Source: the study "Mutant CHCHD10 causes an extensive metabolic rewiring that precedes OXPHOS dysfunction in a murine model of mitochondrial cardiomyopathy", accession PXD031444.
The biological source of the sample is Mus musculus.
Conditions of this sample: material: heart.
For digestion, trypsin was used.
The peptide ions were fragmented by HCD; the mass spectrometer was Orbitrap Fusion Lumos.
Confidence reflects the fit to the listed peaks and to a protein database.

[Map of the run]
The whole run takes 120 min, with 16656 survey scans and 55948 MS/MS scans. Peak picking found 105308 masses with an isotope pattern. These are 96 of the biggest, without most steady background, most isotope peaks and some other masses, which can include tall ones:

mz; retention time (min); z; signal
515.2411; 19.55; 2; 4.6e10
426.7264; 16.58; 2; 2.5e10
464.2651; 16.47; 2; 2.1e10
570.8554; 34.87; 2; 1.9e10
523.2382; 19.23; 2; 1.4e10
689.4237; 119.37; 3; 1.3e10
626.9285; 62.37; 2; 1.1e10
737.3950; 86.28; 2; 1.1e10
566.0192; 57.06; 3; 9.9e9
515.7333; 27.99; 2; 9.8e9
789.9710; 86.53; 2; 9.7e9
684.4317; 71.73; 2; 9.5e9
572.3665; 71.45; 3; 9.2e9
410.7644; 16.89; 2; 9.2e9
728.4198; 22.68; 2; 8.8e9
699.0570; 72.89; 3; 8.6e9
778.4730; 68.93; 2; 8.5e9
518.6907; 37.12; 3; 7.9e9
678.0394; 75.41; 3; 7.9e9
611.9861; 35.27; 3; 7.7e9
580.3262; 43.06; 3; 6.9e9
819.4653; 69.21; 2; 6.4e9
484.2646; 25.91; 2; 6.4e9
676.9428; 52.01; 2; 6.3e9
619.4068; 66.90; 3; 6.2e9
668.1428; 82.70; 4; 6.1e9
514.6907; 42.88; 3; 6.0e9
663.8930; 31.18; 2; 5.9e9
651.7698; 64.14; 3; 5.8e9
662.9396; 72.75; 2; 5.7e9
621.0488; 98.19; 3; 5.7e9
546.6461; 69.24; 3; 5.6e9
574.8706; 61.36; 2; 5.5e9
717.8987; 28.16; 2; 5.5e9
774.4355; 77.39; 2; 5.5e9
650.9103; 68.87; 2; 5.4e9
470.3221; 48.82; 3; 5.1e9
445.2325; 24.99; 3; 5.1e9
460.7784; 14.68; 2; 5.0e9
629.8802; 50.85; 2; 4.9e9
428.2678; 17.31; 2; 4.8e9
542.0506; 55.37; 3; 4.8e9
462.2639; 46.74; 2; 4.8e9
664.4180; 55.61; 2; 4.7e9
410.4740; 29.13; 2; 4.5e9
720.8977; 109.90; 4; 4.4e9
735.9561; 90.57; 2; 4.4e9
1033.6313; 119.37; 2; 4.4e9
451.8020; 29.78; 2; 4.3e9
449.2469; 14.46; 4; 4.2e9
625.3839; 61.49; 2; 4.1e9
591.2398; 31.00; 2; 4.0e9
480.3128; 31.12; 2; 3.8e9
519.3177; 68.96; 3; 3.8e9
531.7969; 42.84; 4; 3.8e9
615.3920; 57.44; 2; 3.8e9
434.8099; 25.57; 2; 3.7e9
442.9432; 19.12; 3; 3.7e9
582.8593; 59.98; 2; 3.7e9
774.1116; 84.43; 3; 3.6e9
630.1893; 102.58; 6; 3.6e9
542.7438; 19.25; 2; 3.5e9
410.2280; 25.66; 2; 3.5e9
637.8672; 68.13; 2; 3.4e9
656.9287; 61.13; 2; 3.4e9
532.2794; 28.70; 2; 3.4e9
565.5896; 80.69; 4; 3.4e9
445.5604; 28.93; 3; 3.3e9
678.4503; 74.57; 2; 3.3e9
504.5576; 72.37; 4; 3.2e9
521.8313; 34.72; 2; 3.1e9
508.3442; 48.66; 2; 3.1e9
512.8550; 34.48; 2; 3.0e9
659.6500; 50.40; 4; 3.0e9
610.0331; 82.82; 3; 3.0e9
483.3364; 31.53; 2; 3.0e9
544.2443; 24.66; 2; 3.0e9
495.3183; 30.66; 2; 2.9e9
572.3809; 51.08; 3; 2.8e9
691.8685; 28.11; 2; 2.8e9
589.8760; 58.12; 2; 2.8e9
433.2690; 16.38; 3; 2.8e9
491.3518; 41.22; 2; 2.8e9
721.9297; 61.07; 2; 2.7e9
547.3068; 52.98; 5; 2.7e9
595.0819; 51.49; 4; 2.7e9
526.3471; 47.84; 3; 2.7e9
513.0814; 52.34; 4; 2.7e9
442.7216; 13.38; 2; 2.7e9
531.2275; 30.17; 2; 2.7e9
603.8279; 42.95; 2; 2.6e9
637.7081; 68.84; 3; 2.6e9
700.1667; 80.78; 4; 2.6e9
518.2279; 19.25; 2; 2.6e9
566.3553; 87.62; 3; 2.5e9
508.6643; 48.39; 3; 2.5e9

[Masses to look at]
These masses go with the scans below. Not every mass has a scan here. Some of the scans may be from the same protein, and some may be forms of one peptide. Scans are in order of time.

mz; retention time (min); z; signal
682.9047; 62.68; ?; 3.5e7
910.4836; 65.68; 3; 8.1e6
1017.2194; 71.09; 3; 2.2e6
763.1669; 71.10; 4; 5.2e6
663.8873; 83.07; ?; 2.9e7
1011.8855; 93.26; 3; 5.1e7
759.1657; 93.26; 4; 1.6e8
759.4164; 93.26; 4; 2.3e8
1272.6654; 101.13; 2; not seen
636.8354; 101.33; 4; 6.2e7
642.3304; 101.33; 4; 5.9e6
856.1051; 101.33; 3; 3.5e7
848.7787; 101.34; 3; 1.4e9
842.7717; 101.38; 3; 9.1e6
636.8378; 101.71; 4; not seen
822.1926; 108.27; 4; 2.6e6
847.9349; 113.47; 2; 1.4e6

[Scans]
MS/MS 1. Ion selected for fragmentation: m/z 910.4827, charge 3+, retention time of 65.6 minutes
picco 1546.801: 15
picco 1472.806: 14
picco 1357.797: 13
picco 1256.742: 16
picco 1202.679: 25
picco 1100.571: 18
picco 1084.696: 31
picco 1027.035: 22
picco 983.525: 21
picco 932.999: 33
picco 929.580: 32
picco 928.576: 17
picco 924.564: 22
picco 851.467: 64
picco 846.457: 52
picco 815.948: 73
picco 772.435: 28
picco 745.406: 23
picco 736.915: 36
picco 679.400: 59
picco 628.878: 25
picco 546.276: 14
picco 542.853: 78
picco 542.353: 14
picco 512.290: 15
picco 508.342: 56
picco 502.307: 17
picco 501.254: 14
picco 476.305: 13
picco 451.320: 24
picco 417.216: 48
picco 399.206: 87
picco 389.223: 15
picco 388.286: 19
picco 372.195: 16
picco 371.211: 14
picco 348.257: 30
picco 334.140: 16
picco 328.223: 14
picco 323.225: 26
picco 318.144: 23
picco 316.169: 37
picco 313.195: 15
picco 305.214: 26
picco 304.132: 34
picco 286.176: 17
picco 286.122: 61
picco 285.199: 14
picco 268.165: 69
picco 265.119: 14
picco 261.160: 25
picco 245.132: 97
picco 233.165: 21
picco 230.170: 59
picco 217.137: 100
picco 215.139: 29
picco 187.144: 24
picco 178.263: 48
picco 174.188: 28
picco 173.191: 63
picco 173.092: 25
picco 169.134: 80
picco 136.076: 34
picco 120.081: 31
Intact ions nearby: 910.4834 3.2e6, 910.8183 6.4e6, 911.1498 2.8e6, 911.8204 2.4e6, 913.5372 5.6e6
Match: LMATLFSTYASADTGDSGK[+304.2071]GK[+304.2071] [confident, 99%]
Fragment matches: immonium F (120.081); immonium Y (136.076); int(AT) (173.092); int(TL-CO) (187.144); int(TL) (215.139); a2 (217.137); int(LF-CO) (233.165); b2 (245.132); int(LF) (261.160); int(TY) (265.119); int(ATL-H2O) (268.165); int(MAT-H2O) (286.122); int(ATL) (286.176); int(MAT) (304.132); whole tag (305.214); b3 (316.169); a4 (389.223); b4-H2O (399.206); b4 (417.216); y1 (451.320); y2 (508.342); b5-H2O (512.290); y5++ (542.853); y7++ (628.878); y8++ (679.400); y9++ (736.915); y10++ (772.435); y11++ (815.948); y12++ (851.467); y13++ (932.999); y14++ (983.525); y15++ (1027.035); y5 (1084.696); y16++ (1100.571); y7 (1256.742); y8 (1357.797)

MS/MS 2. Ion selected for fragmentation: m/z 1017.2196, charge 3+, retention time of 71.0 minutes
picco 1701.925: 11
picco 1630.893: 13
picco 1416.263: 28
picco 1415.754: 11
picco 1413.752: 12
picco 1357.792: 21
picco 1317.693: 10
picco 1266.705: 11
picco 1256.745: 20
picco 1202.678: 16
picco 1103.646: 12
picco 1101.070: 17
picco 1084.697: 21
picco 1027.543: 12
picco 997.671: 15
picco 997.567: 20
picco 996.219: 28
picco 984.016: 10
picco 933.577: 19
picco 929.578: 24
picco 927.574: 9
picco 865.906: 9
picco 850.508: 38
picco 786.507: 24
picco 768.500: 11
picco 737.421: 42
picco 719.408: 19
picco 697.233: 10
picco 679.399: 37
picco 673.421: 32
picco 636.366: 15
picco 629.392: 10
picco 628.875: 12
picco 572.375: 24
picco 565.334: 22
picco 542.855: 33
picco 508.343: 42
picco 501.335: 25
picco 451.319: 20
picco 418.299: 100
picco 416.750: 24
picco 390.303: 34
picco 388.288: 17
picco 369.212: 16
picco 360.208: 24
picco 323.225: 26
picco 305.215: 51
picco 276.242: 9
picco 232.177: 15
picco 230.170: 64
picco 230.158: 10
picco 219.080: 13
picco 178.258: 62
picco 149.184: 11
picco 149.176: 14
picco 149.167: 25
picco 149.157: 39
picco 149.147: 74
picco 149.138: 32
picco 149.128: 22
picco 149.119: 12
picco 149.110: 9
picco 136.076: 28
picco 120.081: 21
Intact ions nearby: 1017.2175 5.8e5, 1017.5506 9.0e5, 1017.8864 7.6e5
Relative to scan 1, this peptide measures about 320.21 Da heavier. The peaks in common include scan 1's y1, y2, y5, y5++, y7, y7++, y8 and y8++. Shifted by that mass: that scan's b2 to 565.334, b3 to 636.366, b4 to 737.421.
Match: [+304.2071]-LM[+15.9949]ATLFSTYASADTGDSGK[+304.2071]GK[+304.2071] [confident, 99%]
Fragment matches: immonium F (120.081); immonium Y (136.076); whole tag (305.215); a1 (390.303); b1 (418.299); y1 (451.319); b2-CH4SO (501.335); y2 (508.343); y5++ (542.855); b2 (565.334); b3-CH4SO (572.375); y7++ (628.875); b3 (636.366); b4-CH4SO (673.421); y8++ (679.399); b4-H2O (719.408); b4 (737.421); b5-CH4SO (786.507); b5 (850.508); b6-CH4SO (933.577); b6 (997.567); y4 (997.671); y5 (1084.697); y7 (1256.745); y8 (1357.792); y11 (1630.893); y12 (1701.925)

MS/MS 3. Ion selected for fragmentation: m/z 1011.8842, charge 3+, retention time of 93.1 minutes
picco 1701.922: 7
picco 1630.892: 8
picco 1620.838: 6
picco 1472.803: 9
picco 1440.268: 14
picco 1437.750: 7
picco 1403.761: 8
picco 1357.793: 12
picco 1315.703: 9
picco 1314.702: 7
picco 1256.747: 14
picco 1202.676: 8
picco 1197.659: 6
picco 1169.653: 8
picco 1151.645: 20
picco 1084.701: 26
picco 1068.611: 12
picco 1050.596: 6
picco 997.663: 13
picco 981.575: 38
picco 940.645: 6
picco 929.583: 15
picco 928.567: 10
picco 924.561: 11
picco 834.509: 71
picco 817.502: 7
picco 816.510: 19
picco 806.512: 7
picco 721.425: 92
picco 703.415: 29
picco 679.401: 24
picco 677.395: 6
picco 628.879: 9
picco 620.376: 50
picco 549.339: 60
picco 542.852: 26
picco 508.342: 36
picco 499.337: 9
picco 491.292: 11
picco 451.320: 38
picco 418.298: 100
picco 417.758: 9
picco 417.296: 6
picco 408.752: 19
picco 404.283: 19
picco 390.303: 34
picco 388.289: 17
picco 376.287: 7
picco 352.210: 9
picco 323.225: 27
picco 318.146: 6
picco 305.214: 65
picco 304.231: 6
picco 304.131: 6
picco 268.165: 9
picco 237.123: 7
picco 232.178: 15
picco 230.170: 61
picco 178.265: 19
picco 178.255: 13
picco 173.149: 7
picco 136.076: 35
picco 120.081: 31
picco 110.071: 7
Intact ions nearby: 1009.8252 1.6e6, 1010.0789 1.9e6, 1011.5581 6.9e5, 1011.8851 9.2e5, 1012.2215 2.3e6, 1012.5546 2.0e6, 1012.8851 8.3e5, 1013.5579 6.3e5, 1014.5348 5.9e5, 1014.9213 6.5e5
Against scan 1, the neutral mass is about 304.20 Da heavier. Shared peaks include that scan's y1, y2, y5, y5++, y7, y7++, y8 and y8++. Shifted by that mass: scan 1's b2 to 549.339, b3 to 620.376, b4 to 721.425.
Match: [+304.2071]-LMATLFSTYASADTGDSGK[+304.2071]GK[+304.2071] [confident, 99%]
Fragment matches: immonium F (120.081); immonium Y (136.076); int(MAT) (304.131); whole tag (305.214); a1 (390.303); b1 (418.298); y1 (451.320); y4++ (499.337); y2 (508.342); y5++ (542.852); b2 (549.339); b3 (620.376); y7++ (628.879); y8++ (679.401); b4-H2O (703.415); b4 (721.425); a5 (806.512); b5 (834.509); y3 (940.645); b6 (981.575); y4 (997.663); b7-H2O (1050.596); b7 (1068.611); y5 (1084.701); b8-H2O (1151.645); b8 (1169.653); y7 (1256.747); b9-H2O (1314.702); b9-H2O M+1 (1315.703); y8 (1357.793); b10 (1403.761); y11 (1630.892); y12 (1701.922)

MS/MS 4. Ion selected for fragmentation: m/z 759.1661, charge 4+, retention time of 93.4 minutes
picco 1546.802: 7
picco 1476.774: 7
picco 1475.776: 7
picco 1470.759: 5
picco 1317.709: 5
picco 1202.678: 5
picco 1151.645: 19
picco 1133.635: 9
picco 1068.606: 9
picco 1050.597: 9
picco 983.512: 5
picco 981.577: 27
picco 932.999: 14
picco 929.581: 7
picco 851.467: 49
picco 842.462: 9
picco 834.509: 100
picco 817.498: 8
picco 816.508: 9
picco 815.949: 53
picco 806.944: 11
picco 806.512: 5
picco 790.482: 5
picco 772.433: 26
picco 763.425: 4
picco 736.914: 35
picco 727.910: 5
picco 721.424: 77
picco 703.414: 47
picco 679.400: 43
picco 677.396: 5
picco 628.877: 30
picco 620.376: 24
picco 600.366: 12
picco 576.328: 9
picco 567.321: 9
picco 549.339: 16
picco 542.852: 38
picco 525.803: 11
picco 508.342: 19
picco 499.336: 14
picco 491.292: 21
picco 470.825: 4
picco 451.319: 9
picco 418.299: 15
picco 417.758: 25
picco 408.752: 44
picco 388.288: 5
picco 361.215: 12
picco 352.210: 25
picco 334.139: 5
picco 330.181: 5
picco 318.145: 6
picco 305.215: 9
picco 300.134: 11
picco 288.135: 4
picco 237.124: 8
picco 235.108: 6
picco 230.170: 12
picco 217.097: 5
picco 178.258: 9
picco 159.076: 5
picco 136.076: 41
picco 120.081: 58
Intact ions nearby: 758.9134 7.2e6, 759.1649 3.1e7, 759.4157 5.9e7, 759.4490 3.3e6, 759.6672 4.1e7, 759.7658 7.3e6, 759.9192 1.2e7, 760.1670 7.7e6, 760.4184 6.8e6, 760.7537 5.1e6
The same neutral mass as scan 3, at another charge and at about the same time. The peaks in common include that scan's b6, b7, y1, y2, y4++, y5++, y7++ and y8++.
Match: [+304.2071]-LMATLFSTYASADTGDSGK[+304.2071]GK[+304.2071] [confident, 99%]
Fragment matches: immonium F (120.081); immonium Y (136.076); int(AS) (159.076); int(FS-H2O) (217.097); int(FS) (235.108); whole tag (305.215); b1 (418.299); y1 (451.319); y3++ (470.825); y4++ (499.336); y2 (508.342); y5++ (542.852); b2 (549.339); y6++ (600.366); b3 (620.376); y7++ (628.877); y8++ (679.400); b4-H2O (703.414); b4 (721.424); y9-H2O++ (727.910); y9++ (736.914); y10-H2O++ (763.425); y10++ (772.433); a5 (806.512); y11-H2O++ (806.944); y11++ (815.949); b5 (834.509); y12-H2O++ (842.462); y12++ (851.467); y13++ (932.999); b6 (981.577); b7-H2O (1050.597); b7 (1068.606); b8-H2O (1151.645)

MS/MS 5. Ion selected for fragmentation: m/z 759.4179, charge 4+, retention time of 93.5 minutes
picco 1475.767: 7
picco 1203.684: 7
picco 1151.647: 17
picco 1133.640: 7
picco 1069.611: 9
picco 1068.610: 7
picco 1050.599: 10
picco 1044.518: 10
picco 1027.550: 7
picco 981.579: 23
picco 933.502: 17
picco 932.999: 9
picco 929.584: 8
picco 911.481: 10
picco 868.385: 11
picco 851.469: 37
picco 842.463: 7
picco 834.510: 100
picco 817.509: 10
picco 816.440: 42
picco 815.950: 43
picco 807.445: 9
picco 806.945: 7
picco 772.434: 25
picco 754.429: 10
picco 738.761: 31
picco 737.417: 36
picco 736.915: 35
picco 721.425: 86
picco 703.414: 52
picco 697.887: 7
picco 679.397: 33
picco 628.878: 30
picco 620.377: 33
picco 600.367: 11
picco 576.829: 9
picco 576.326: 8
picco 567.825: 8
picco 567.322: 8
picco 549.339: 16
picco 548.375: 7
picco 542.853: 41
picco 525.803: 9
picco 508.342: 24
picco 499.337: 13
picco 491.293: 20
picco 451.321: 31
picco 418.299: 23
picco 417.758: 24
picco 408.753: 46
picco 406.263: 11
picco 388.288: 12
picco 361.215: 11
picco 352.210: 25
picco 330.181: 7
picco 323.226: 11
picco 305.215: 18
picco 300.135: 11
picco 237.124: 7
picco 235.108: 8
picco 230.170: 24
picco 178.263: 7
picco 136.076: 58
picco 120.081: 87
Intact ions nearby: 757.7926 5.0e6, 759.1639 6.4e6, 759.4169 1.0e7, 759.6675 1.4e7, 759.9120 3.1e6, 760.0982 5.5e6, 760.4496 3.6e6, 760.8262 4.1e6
Match: [+304.2071]-LMATLFSTYASADTGDSGK[+304.2071]GK[+304.2071] via the M+1 peak [confident, 99%]
Fragment matches: immonium F (120.081); immonium Y (136.076); int(FS) (235.108); whole tag (305.215); b1 (418.299); y1 (451.321); y4++ (499.337); y2 (508.342); y5++ (542.853); b2 (549.339); y6++ (600.367); b3 (620.377); y7++ (628.878); y8++ (679.397); b4-H2O (703.414); b4 (721.425); y9++ (736.915); y9++ M+1 (737.417); y10++ (772.434); y11-H2O++ (806.945); y11-H2O++ M+1 (807.445); y11++ (815.950); b5 (834.510); y12-H2O++ (842.463); y12++ (851.469); y13++ (932.999); y13++ M+1 (933.502); b6 (981.579); b7-H2O (1050.599); b7 (1068.610); b7 M+1 (1069.611); b8-H2O (1151.647)

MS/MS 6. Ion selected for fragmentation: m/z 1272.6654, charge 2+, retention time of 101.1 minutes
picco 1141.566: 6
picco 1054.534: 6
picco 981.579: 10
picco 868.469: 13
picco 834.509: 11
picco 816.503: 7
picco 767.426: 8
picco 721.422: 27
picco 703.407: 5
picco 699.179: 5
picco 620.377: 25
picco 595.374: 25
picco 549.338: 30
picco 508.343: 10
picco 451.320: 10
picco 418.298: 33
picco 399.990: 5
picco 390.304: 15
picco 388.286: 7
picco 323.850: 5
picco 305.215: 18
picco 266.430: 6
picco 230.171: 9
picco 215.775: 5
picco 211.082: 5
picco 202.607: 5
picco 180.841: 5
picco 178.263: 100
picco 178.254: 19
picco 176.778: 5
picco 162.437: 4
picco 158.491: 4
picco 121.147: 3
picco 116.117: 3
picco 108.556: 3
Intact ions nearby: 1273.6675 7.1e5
Against scan 3, the neutral mass is about 489.31 Da lighter. The peaks in common include that scan's b1, b2, b3, b4, b5, b6, y1 and y2. Shifted by that mass: that scan's y5 to 595.374 (y3 here), y7 to 767.426 (y5 here), y8 to 868.469 (y6 here), y11 to 1141.566 (y9 here).
Match: [+304.2071]-LMATLFSTYASADTGDSGK[+304.2071] [confident, 99%]
Fragment matches: whole tag (305.215); a1 (390.304); b1 (418.298); y1 (451.320); y2 (508.343); b2 (549.338); y3 (595.374); b3 (620.377); b4-H2O (703.407); b4 (721.422); y5 (767.426); b5-H2O (816.503); b5 (834.509); y6 (868.469); b6 (981.579); y8 (1054.534); y9 (1141.566)

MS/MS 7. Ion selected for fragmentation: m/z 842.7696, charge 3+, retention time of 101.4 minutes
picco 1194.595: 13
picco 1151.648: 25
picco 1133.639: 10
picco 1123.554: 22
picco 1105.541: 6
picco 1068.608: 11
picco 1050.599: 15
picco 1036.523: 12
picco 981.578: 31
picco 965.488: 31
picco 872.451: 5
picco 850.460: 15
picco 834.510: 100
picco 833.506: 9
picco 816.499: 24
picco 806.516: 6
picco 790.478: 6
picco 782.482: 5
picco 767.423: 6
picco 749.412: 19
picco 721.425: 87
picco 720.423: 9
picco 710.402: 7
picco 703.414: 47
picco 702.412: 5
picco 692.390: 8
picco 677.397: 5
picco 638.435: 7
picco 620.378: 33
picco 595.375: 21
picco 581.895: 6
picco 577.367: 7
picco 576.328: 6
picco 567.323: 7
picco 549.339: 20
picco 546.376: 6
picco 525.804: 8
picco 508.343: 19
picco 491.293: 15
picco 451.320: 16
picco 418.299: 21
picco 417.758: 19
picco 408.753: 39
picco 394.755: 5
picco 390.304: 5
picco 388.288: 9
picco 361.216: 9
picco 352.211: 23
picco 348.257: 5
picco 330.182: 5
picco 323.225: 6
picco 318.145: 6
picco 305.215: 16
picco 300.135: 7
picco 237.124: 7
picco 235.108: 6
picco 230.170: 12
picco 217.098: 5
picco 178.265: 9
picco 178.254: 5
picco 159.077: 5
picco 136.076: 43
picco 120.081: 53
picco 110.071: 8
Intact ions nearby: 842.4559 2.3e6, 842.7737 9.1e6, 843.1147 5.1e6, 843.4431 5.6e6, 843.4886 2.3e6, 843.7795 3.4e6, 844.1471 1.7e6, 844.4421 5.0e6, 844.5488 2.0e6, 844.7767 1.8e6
Match: not identified

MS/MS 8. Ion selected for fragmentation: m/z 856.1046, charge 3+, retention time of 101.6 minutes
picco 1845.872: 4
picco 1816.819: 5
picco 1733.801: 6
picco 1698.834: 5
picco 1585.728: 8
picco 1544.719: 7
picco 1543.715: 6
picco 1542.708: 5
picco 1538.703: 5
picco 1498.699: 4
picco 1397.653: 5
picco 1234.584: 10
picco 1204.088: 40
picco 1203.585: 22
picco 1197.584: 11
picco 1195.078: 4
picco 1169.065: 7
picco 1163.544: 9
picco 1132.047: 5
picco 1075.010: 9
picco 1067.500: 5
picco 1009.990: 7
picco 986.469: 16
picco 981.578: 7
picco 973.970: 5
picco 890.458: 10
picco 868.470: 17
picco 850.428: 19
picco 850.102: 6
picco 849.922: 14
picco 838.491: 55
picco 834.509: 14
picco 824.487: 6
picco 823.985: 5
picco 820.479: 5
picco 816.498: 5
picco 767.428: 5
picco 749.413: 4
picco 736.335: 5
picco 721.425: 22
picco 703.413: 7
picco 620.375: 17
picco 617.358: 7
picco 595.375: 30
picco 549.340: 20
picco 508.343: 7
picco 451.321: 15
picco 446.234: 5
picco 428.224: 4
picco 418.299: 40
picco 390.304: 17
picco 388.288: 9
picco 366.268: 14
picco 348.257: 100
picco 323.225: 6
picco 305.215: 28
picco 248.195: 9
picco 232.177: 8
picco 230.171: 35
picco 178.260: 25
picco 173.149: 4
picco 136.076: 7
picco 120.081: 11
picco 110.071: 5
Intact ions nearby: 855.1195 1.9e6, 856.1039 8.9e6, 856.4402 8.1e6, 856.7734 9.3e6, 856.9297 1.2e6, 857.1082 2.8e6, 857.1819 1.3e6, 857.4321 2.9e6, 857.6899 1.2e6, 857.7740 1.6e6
Compared with scan 6, this peptide measures about 21.98 Da heavier. Shared peaks include that scan's b4, b5, b6, y1, y2, y3, y5 and y6. Shifted by that mass: that scan's y9 to 1163.544.
Match: [+304.2071]-LMATLFSTYASADTGDSGK[+304.2071] plus a sodium ion in place of a proton (+21.982 Da), site not determined [probable, 90%]
Fragment matches: immonium F (120.081); immonium Y (136.076); whole tag (305.215); a1 (390.304); b1 (418.299); y1 (451.321); y2 (508.343); b2 (549.340); y3 (595.375); b3 (620.375); b4-H2O (703.413); b4 (721.425); y5-H2O (749.413); y5 (767.428); b5-H2O (816.498); b5 (834.509); precursor-H2O+++ (850.102); precursor-NH3+++ (850.428); y6 (868.470); y16++ (973.970); b6 (981.578); y18++ (1075.010); y9 (1163.544); y10 (1234.584); y11 (1397.653); y12 (1498.699); y13 (1585.728); b13 (1698.834); y15 (1845.872)

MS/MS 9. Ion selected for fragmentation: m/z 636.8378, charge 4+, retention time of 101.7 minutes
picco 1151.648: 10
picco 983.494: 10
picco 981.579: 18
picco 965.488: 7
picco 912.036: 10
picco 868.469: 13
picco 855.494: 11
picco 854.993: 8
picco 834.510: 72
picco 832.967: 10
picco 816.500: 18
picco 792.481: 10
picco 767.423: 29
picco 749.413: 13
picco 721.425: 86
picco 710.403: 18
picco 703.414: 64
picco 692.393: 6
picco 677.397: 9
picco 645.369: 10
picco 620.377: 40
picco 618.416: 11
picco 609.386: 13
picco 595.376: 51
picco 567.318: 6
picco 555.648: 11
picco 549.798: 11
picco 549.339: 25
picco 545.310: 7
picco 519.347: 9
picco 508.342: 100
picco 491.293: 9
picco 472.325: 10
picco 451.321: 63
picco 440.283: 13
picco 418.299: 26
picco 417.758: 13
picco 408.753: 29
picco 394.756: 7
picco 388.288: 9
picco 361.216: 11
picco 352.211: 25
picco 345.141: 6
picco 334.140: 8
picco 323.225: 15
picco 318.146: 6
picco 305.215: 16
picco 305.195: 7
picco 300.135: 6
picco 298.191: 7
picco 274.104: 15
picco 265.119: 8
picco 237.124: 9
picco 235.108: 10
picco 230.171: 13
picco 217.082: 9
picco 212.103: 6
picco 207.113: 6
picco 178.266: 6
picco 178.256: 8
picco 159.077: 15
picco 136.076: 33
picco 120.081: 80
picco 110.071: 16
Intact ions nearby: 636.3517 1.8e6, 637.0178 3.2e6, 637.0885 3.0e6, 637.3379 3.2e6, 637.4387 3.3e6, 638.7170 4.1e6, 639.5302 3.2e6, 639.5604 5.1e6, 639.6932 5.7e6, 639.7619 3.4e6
Same neutral mass as scan 6, in a different charge state. The peaks in common include that scan's b4, b5, b6, y1, y2, y3, y5 and y6.
Match: [+304.2071]-LMATLFSTYASADTGDSGK[+304.2071] [confident, 99%]
Fragment matches: immonium F (120.081); immonium Y (136.076); int(AS) (159.077); int(FS-CO) (207.113); int(DT) (217.082); int(FS) (235.108); int(TY-CO) (237.124); int(TY) (265.119); int(SAD) (274.104); y3++ (298.191); whole tag (305.215); int(ASAD) (345.141); b1 (418.299); y1 (451.321); y2 (508.342); b2 (549.339); y3 (595.376); b3 (620.377); y4-H2O (692.393); b4-H2O (703.414); y4 (710.403); b4 (721.425); y5-H2O (749.413); y5 (767.423); b5-H2O (816.500); b5 (834.510); y6 (868.469); y7-H2O (965.488); b6 (981.579); y7 (983.494); b8-H2O (1151.648)

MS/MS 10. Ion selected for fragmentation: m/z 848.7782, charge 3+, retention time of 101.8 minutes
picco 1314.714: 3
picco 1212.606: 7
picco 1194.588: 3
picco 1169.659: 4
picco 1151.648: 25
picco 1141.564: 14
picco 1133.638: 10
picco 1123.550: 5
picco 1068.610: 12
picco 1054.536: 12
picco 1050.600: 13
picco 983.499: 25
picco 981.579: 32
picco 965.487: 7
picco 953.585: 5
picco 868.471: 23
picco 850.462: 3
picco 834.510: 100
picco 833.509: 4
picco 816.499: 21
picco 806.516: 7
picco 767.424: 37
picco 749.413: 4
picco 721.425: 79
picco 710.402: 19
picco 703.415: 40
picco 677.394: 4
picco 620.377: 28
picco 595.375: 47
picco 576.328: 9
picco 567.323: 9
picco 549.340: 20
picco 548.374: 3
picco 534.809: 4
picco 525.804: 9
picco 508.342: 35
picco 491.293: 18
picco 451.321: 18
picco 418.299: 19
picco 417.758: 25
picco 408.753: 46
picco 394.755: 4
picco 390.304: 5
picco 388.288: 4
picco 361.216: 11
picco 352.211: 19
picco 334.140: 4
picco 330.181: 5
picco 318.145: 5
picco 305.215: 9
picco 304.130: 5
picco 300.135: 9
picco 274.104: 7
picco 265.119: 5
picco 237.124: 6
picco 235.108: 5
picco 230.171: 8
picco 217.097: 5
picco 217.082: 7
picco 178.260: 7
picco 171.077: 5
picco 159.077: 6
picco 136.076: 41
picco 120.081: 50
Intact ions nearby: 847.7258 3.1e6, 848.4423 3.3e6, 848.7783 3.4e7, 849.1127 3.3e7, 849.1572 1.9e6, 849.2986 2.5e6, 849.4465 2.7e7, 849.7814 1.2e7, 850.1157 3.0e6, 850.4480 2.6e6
The same neutral mass as scan 6, at another charge. Shared peaks include that scan's b6, y1, y2, y3, y5, y6, y8 and y9.
Match: [+304.2071]-LMATLFSTYASADTGDSGK[+304.2071] [confident, 99%]
Fragment matches: immonium F (120.081); immonium Y (136.076); int(AS) (159.077); int(DT) (217.082); int(FS-H2O) (217.097); int(FS) (235.108); int(TY-CO) (237.124); int(TY) (265.119); int(SAD) (274.104); whole tag (305.215); a1 (390.304); b1 (418.299); y1 (451.321); y2 (508.342); b2 (549.340); y3 (595.375); b3 (620.377); b4-H2O (703.415); y4 (710.402); b4 (721.425); y5-H2O (749.413); y5 (767.424); a5 (806.516); b5-H2O (816.499); b5 (834.510); y6-H2O (850.462); y6 (868.471); a6 (953.585); y7-H2O (965.487); b6 (981.579); y7 (983.499); b7-H2O (1050.600); y8 (1054.536); b7 (1068.610); y9-H2O (1123.550); y9 (1141.564); b8-H2O (1151.648); b8 (1169.659); y10-H2O (1194.588); y10 (1212.606); b9-H2O (1314.714)

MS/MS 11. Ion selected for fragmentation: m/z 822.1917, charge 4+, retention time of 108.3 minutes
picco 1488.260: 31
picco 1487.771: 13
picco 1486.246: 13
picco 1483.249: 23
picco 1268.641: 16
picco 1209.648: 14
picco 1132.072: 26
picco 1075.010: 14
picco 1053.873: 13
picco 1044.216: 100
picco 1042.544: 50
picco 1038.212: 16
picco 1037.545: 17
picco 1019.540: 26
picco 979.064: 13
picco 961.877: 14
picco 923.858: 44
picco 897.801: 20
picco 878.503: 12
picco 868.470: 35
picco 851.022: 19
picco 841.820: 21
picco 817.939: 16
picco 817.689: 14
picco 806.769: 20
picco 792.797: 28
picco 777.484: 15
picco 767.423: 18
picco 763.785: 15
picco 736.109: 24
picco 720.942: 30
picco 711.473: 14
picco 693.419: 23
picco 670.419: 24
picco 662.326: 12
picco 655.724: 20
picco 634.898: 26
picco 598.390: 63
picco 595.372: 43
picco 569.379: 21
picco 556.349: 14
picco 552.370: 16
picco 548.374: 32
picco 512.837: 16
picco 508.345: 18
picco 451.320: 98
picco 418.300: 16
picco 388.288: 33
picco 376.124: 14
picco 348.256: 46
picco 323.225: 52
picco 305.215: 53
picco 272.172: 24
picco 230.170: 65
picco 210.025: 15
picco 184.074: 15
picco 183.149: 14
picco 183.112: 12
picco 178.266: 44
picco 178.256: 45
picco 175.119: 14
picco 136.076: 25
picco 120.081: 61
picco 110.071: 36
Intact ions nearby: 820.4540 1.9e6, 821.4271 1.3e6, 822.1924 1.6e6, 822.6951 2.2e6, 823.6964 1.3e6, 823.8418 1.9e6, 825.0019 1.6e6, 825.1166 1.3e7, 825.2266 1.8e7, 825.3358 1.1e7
Against scan 8, the neutral mass is about 719.45 Da heavier. The peaks in common include scan 8's y1, y2, y3, y5, y6 and y18++.
Match: [+304.2071]-SSLK[+304.2071]LMATLFSTYASADTGDSGK[+304.2071] with a sodium ion in place of a proton (+21.982 Da); the site is not settled [probable, 90%]
Fragment matches: immonium F (120.081); immonium Y (136.076); whole tag (305.215); y1 (451.320); y2 (508.345); b4++ (512.837); b5++ (569.379); y3 (595.372); b6++ (634.898); b7++ (670.419); b8++ (720.942); y5 (767.423); b9++ (777.484); precursor-H2O++++ (817.689); precursor-NH3++++ (817.939); b10++ (851.022); y6 (868.470); y18++ (1075.010); b17++ (1209.648)

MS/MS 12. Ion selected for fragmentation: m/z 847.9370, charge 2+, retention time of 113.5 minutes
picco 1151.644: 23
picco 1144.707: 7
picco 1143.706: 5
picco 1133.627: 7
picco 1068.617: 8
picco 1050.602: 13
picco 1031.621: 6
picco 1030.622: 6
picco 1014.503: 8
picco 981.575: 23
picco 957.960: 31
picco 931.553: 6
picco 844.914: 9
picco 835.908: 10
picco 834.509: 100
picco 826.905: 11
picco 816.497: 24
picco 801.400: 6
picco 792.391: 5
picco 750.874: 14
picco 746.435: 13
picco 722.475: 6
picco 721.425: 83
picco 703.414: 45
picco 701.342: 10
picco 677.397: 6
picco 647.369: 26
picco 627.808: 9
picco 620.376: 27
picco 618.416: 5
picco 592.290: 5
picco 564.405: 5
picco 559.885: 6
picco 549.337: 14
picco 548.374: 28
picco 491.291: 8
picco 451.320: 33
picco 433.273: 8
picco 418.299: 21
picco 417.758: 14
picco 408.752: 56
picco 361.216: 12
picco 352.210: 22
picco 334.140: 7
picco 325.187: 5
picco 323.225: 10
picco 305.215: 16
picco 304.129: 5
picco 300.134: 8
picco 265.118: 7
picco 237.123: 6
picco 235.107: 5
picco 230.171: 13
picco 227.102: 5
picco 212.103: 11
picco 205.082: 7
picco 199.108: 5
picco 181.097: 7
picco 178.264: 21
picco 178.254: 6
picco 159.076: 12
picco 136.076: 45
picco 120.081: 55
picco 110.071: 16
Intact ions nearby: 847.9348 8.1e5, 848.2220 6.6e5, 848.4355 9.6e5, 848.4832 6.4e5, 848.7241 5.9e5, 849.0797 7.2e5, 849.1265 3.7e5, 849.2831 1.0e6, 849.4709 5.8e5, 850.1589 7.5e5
Compared with scan 10, this peptide measures about 849.45 Da lighter. Recurring here: scan 10's b1, b2, b3, b4, b5, b6 and b7. Moved by the same mass: scan 10's y8 to 205.082 (y2 here).
Match: [+304.2071]-LMATLFSTYASAD [confident, 99%]
Fragment matches: immonium F (120.081); immonium Y (136.076); int(AS) (159.076); y2 (205.082); int(FS) (235.107); int(TY-CO) (237.123); int(TY) (265.118); whole tag (305.215); b1 (418.299); b2 (549.337); b3 (620.376); b4-H2O (703.414); b4 (721.425); b5-H2O (816.497); b5 (834.509); b6 (981.575); b7-H2O (1050.602); b7 (1068.617); b8-H2O (1151.644)

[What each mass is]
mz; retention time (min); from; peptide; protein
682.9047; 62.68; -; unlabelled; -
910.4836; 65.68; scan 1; LMATLFSTYASADTGDSGK[+304.2071]GK[+304.2071]; Myh6
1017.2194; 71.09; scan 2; [+304.2071]-LM[+15.9949]ATLFSTYASADTGDSGK[+304.2071]GK[+304.2071]; Myh6
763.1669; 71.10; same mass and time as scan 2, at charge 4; [+304.2071]-LM[+15.9949]ATLFSTYASADTGDSGK[+304.2071]GK[+304.2071]; Myh6
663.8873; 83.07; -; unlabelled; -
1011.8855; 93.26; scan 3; [+304.2071]-LMATLFSTYASADTGDSGK[+304.2071]GK[+304.2071]; Myh6
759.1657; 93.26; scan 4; [+304.2071]-LMATLFSTYASADTGDSGK[+304.2071]GK[+304.2071]; Myh6
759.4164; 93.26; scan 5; [+304.2071]-LMATLFSTYASADTGDSGK[+304.2071]GK[+304.2071] via the M+1 peak; Myh6
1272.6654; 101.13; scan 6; [+304.2071]-LMATLFSTYASADTGDSGK[+304.2071]; Myh6
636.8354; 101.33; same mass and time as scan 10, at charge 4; [+304.2071]-LMATLFSTYASADTGDSGK[+304.2071]; Myh6
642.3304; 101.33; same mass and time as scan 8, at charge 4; [+304.2071]-LMATLFSTYASADTGDSGK[+304.2071] with a sodium ion in place of a proton (+21.982 Da) (unlocalised); Myh6
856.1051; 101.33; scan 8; [+304.2071]-LMATLFSTYASADTGDSGK[+304.2071] with a sodium ion in place of a proton (+21.982 Da); the site is not settled; Myh6
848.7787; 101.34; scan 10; [+304.2071]-LMATLFSTYASADTGDSGK[+304.2071]; Myh6
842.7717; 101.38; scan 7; unlabelled; -
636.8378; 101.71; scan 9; [+304.2071]-LMATLFSTYASADTGDSGK[+304.2071]; Myh6
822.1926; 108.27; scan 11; [+304.2071]-SSLK[+304.2071]LMATLFSTYASADTGDSGK[+304.2071] and a sodium ion in place of a proton (+21.982 Da), position not fixed by the fragments; Myh6
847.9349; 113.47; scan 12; [+304.2071]-LMATLFSTYASAD; Myh6

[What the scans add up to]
- Scans 1, 2, 3, 4, 5, 6, 8, 9, 10, 11 and 12: 4 peptides of Myosin-6 (Myh6, Q02566). These scans cover residues 613-637 of its 1938 residues.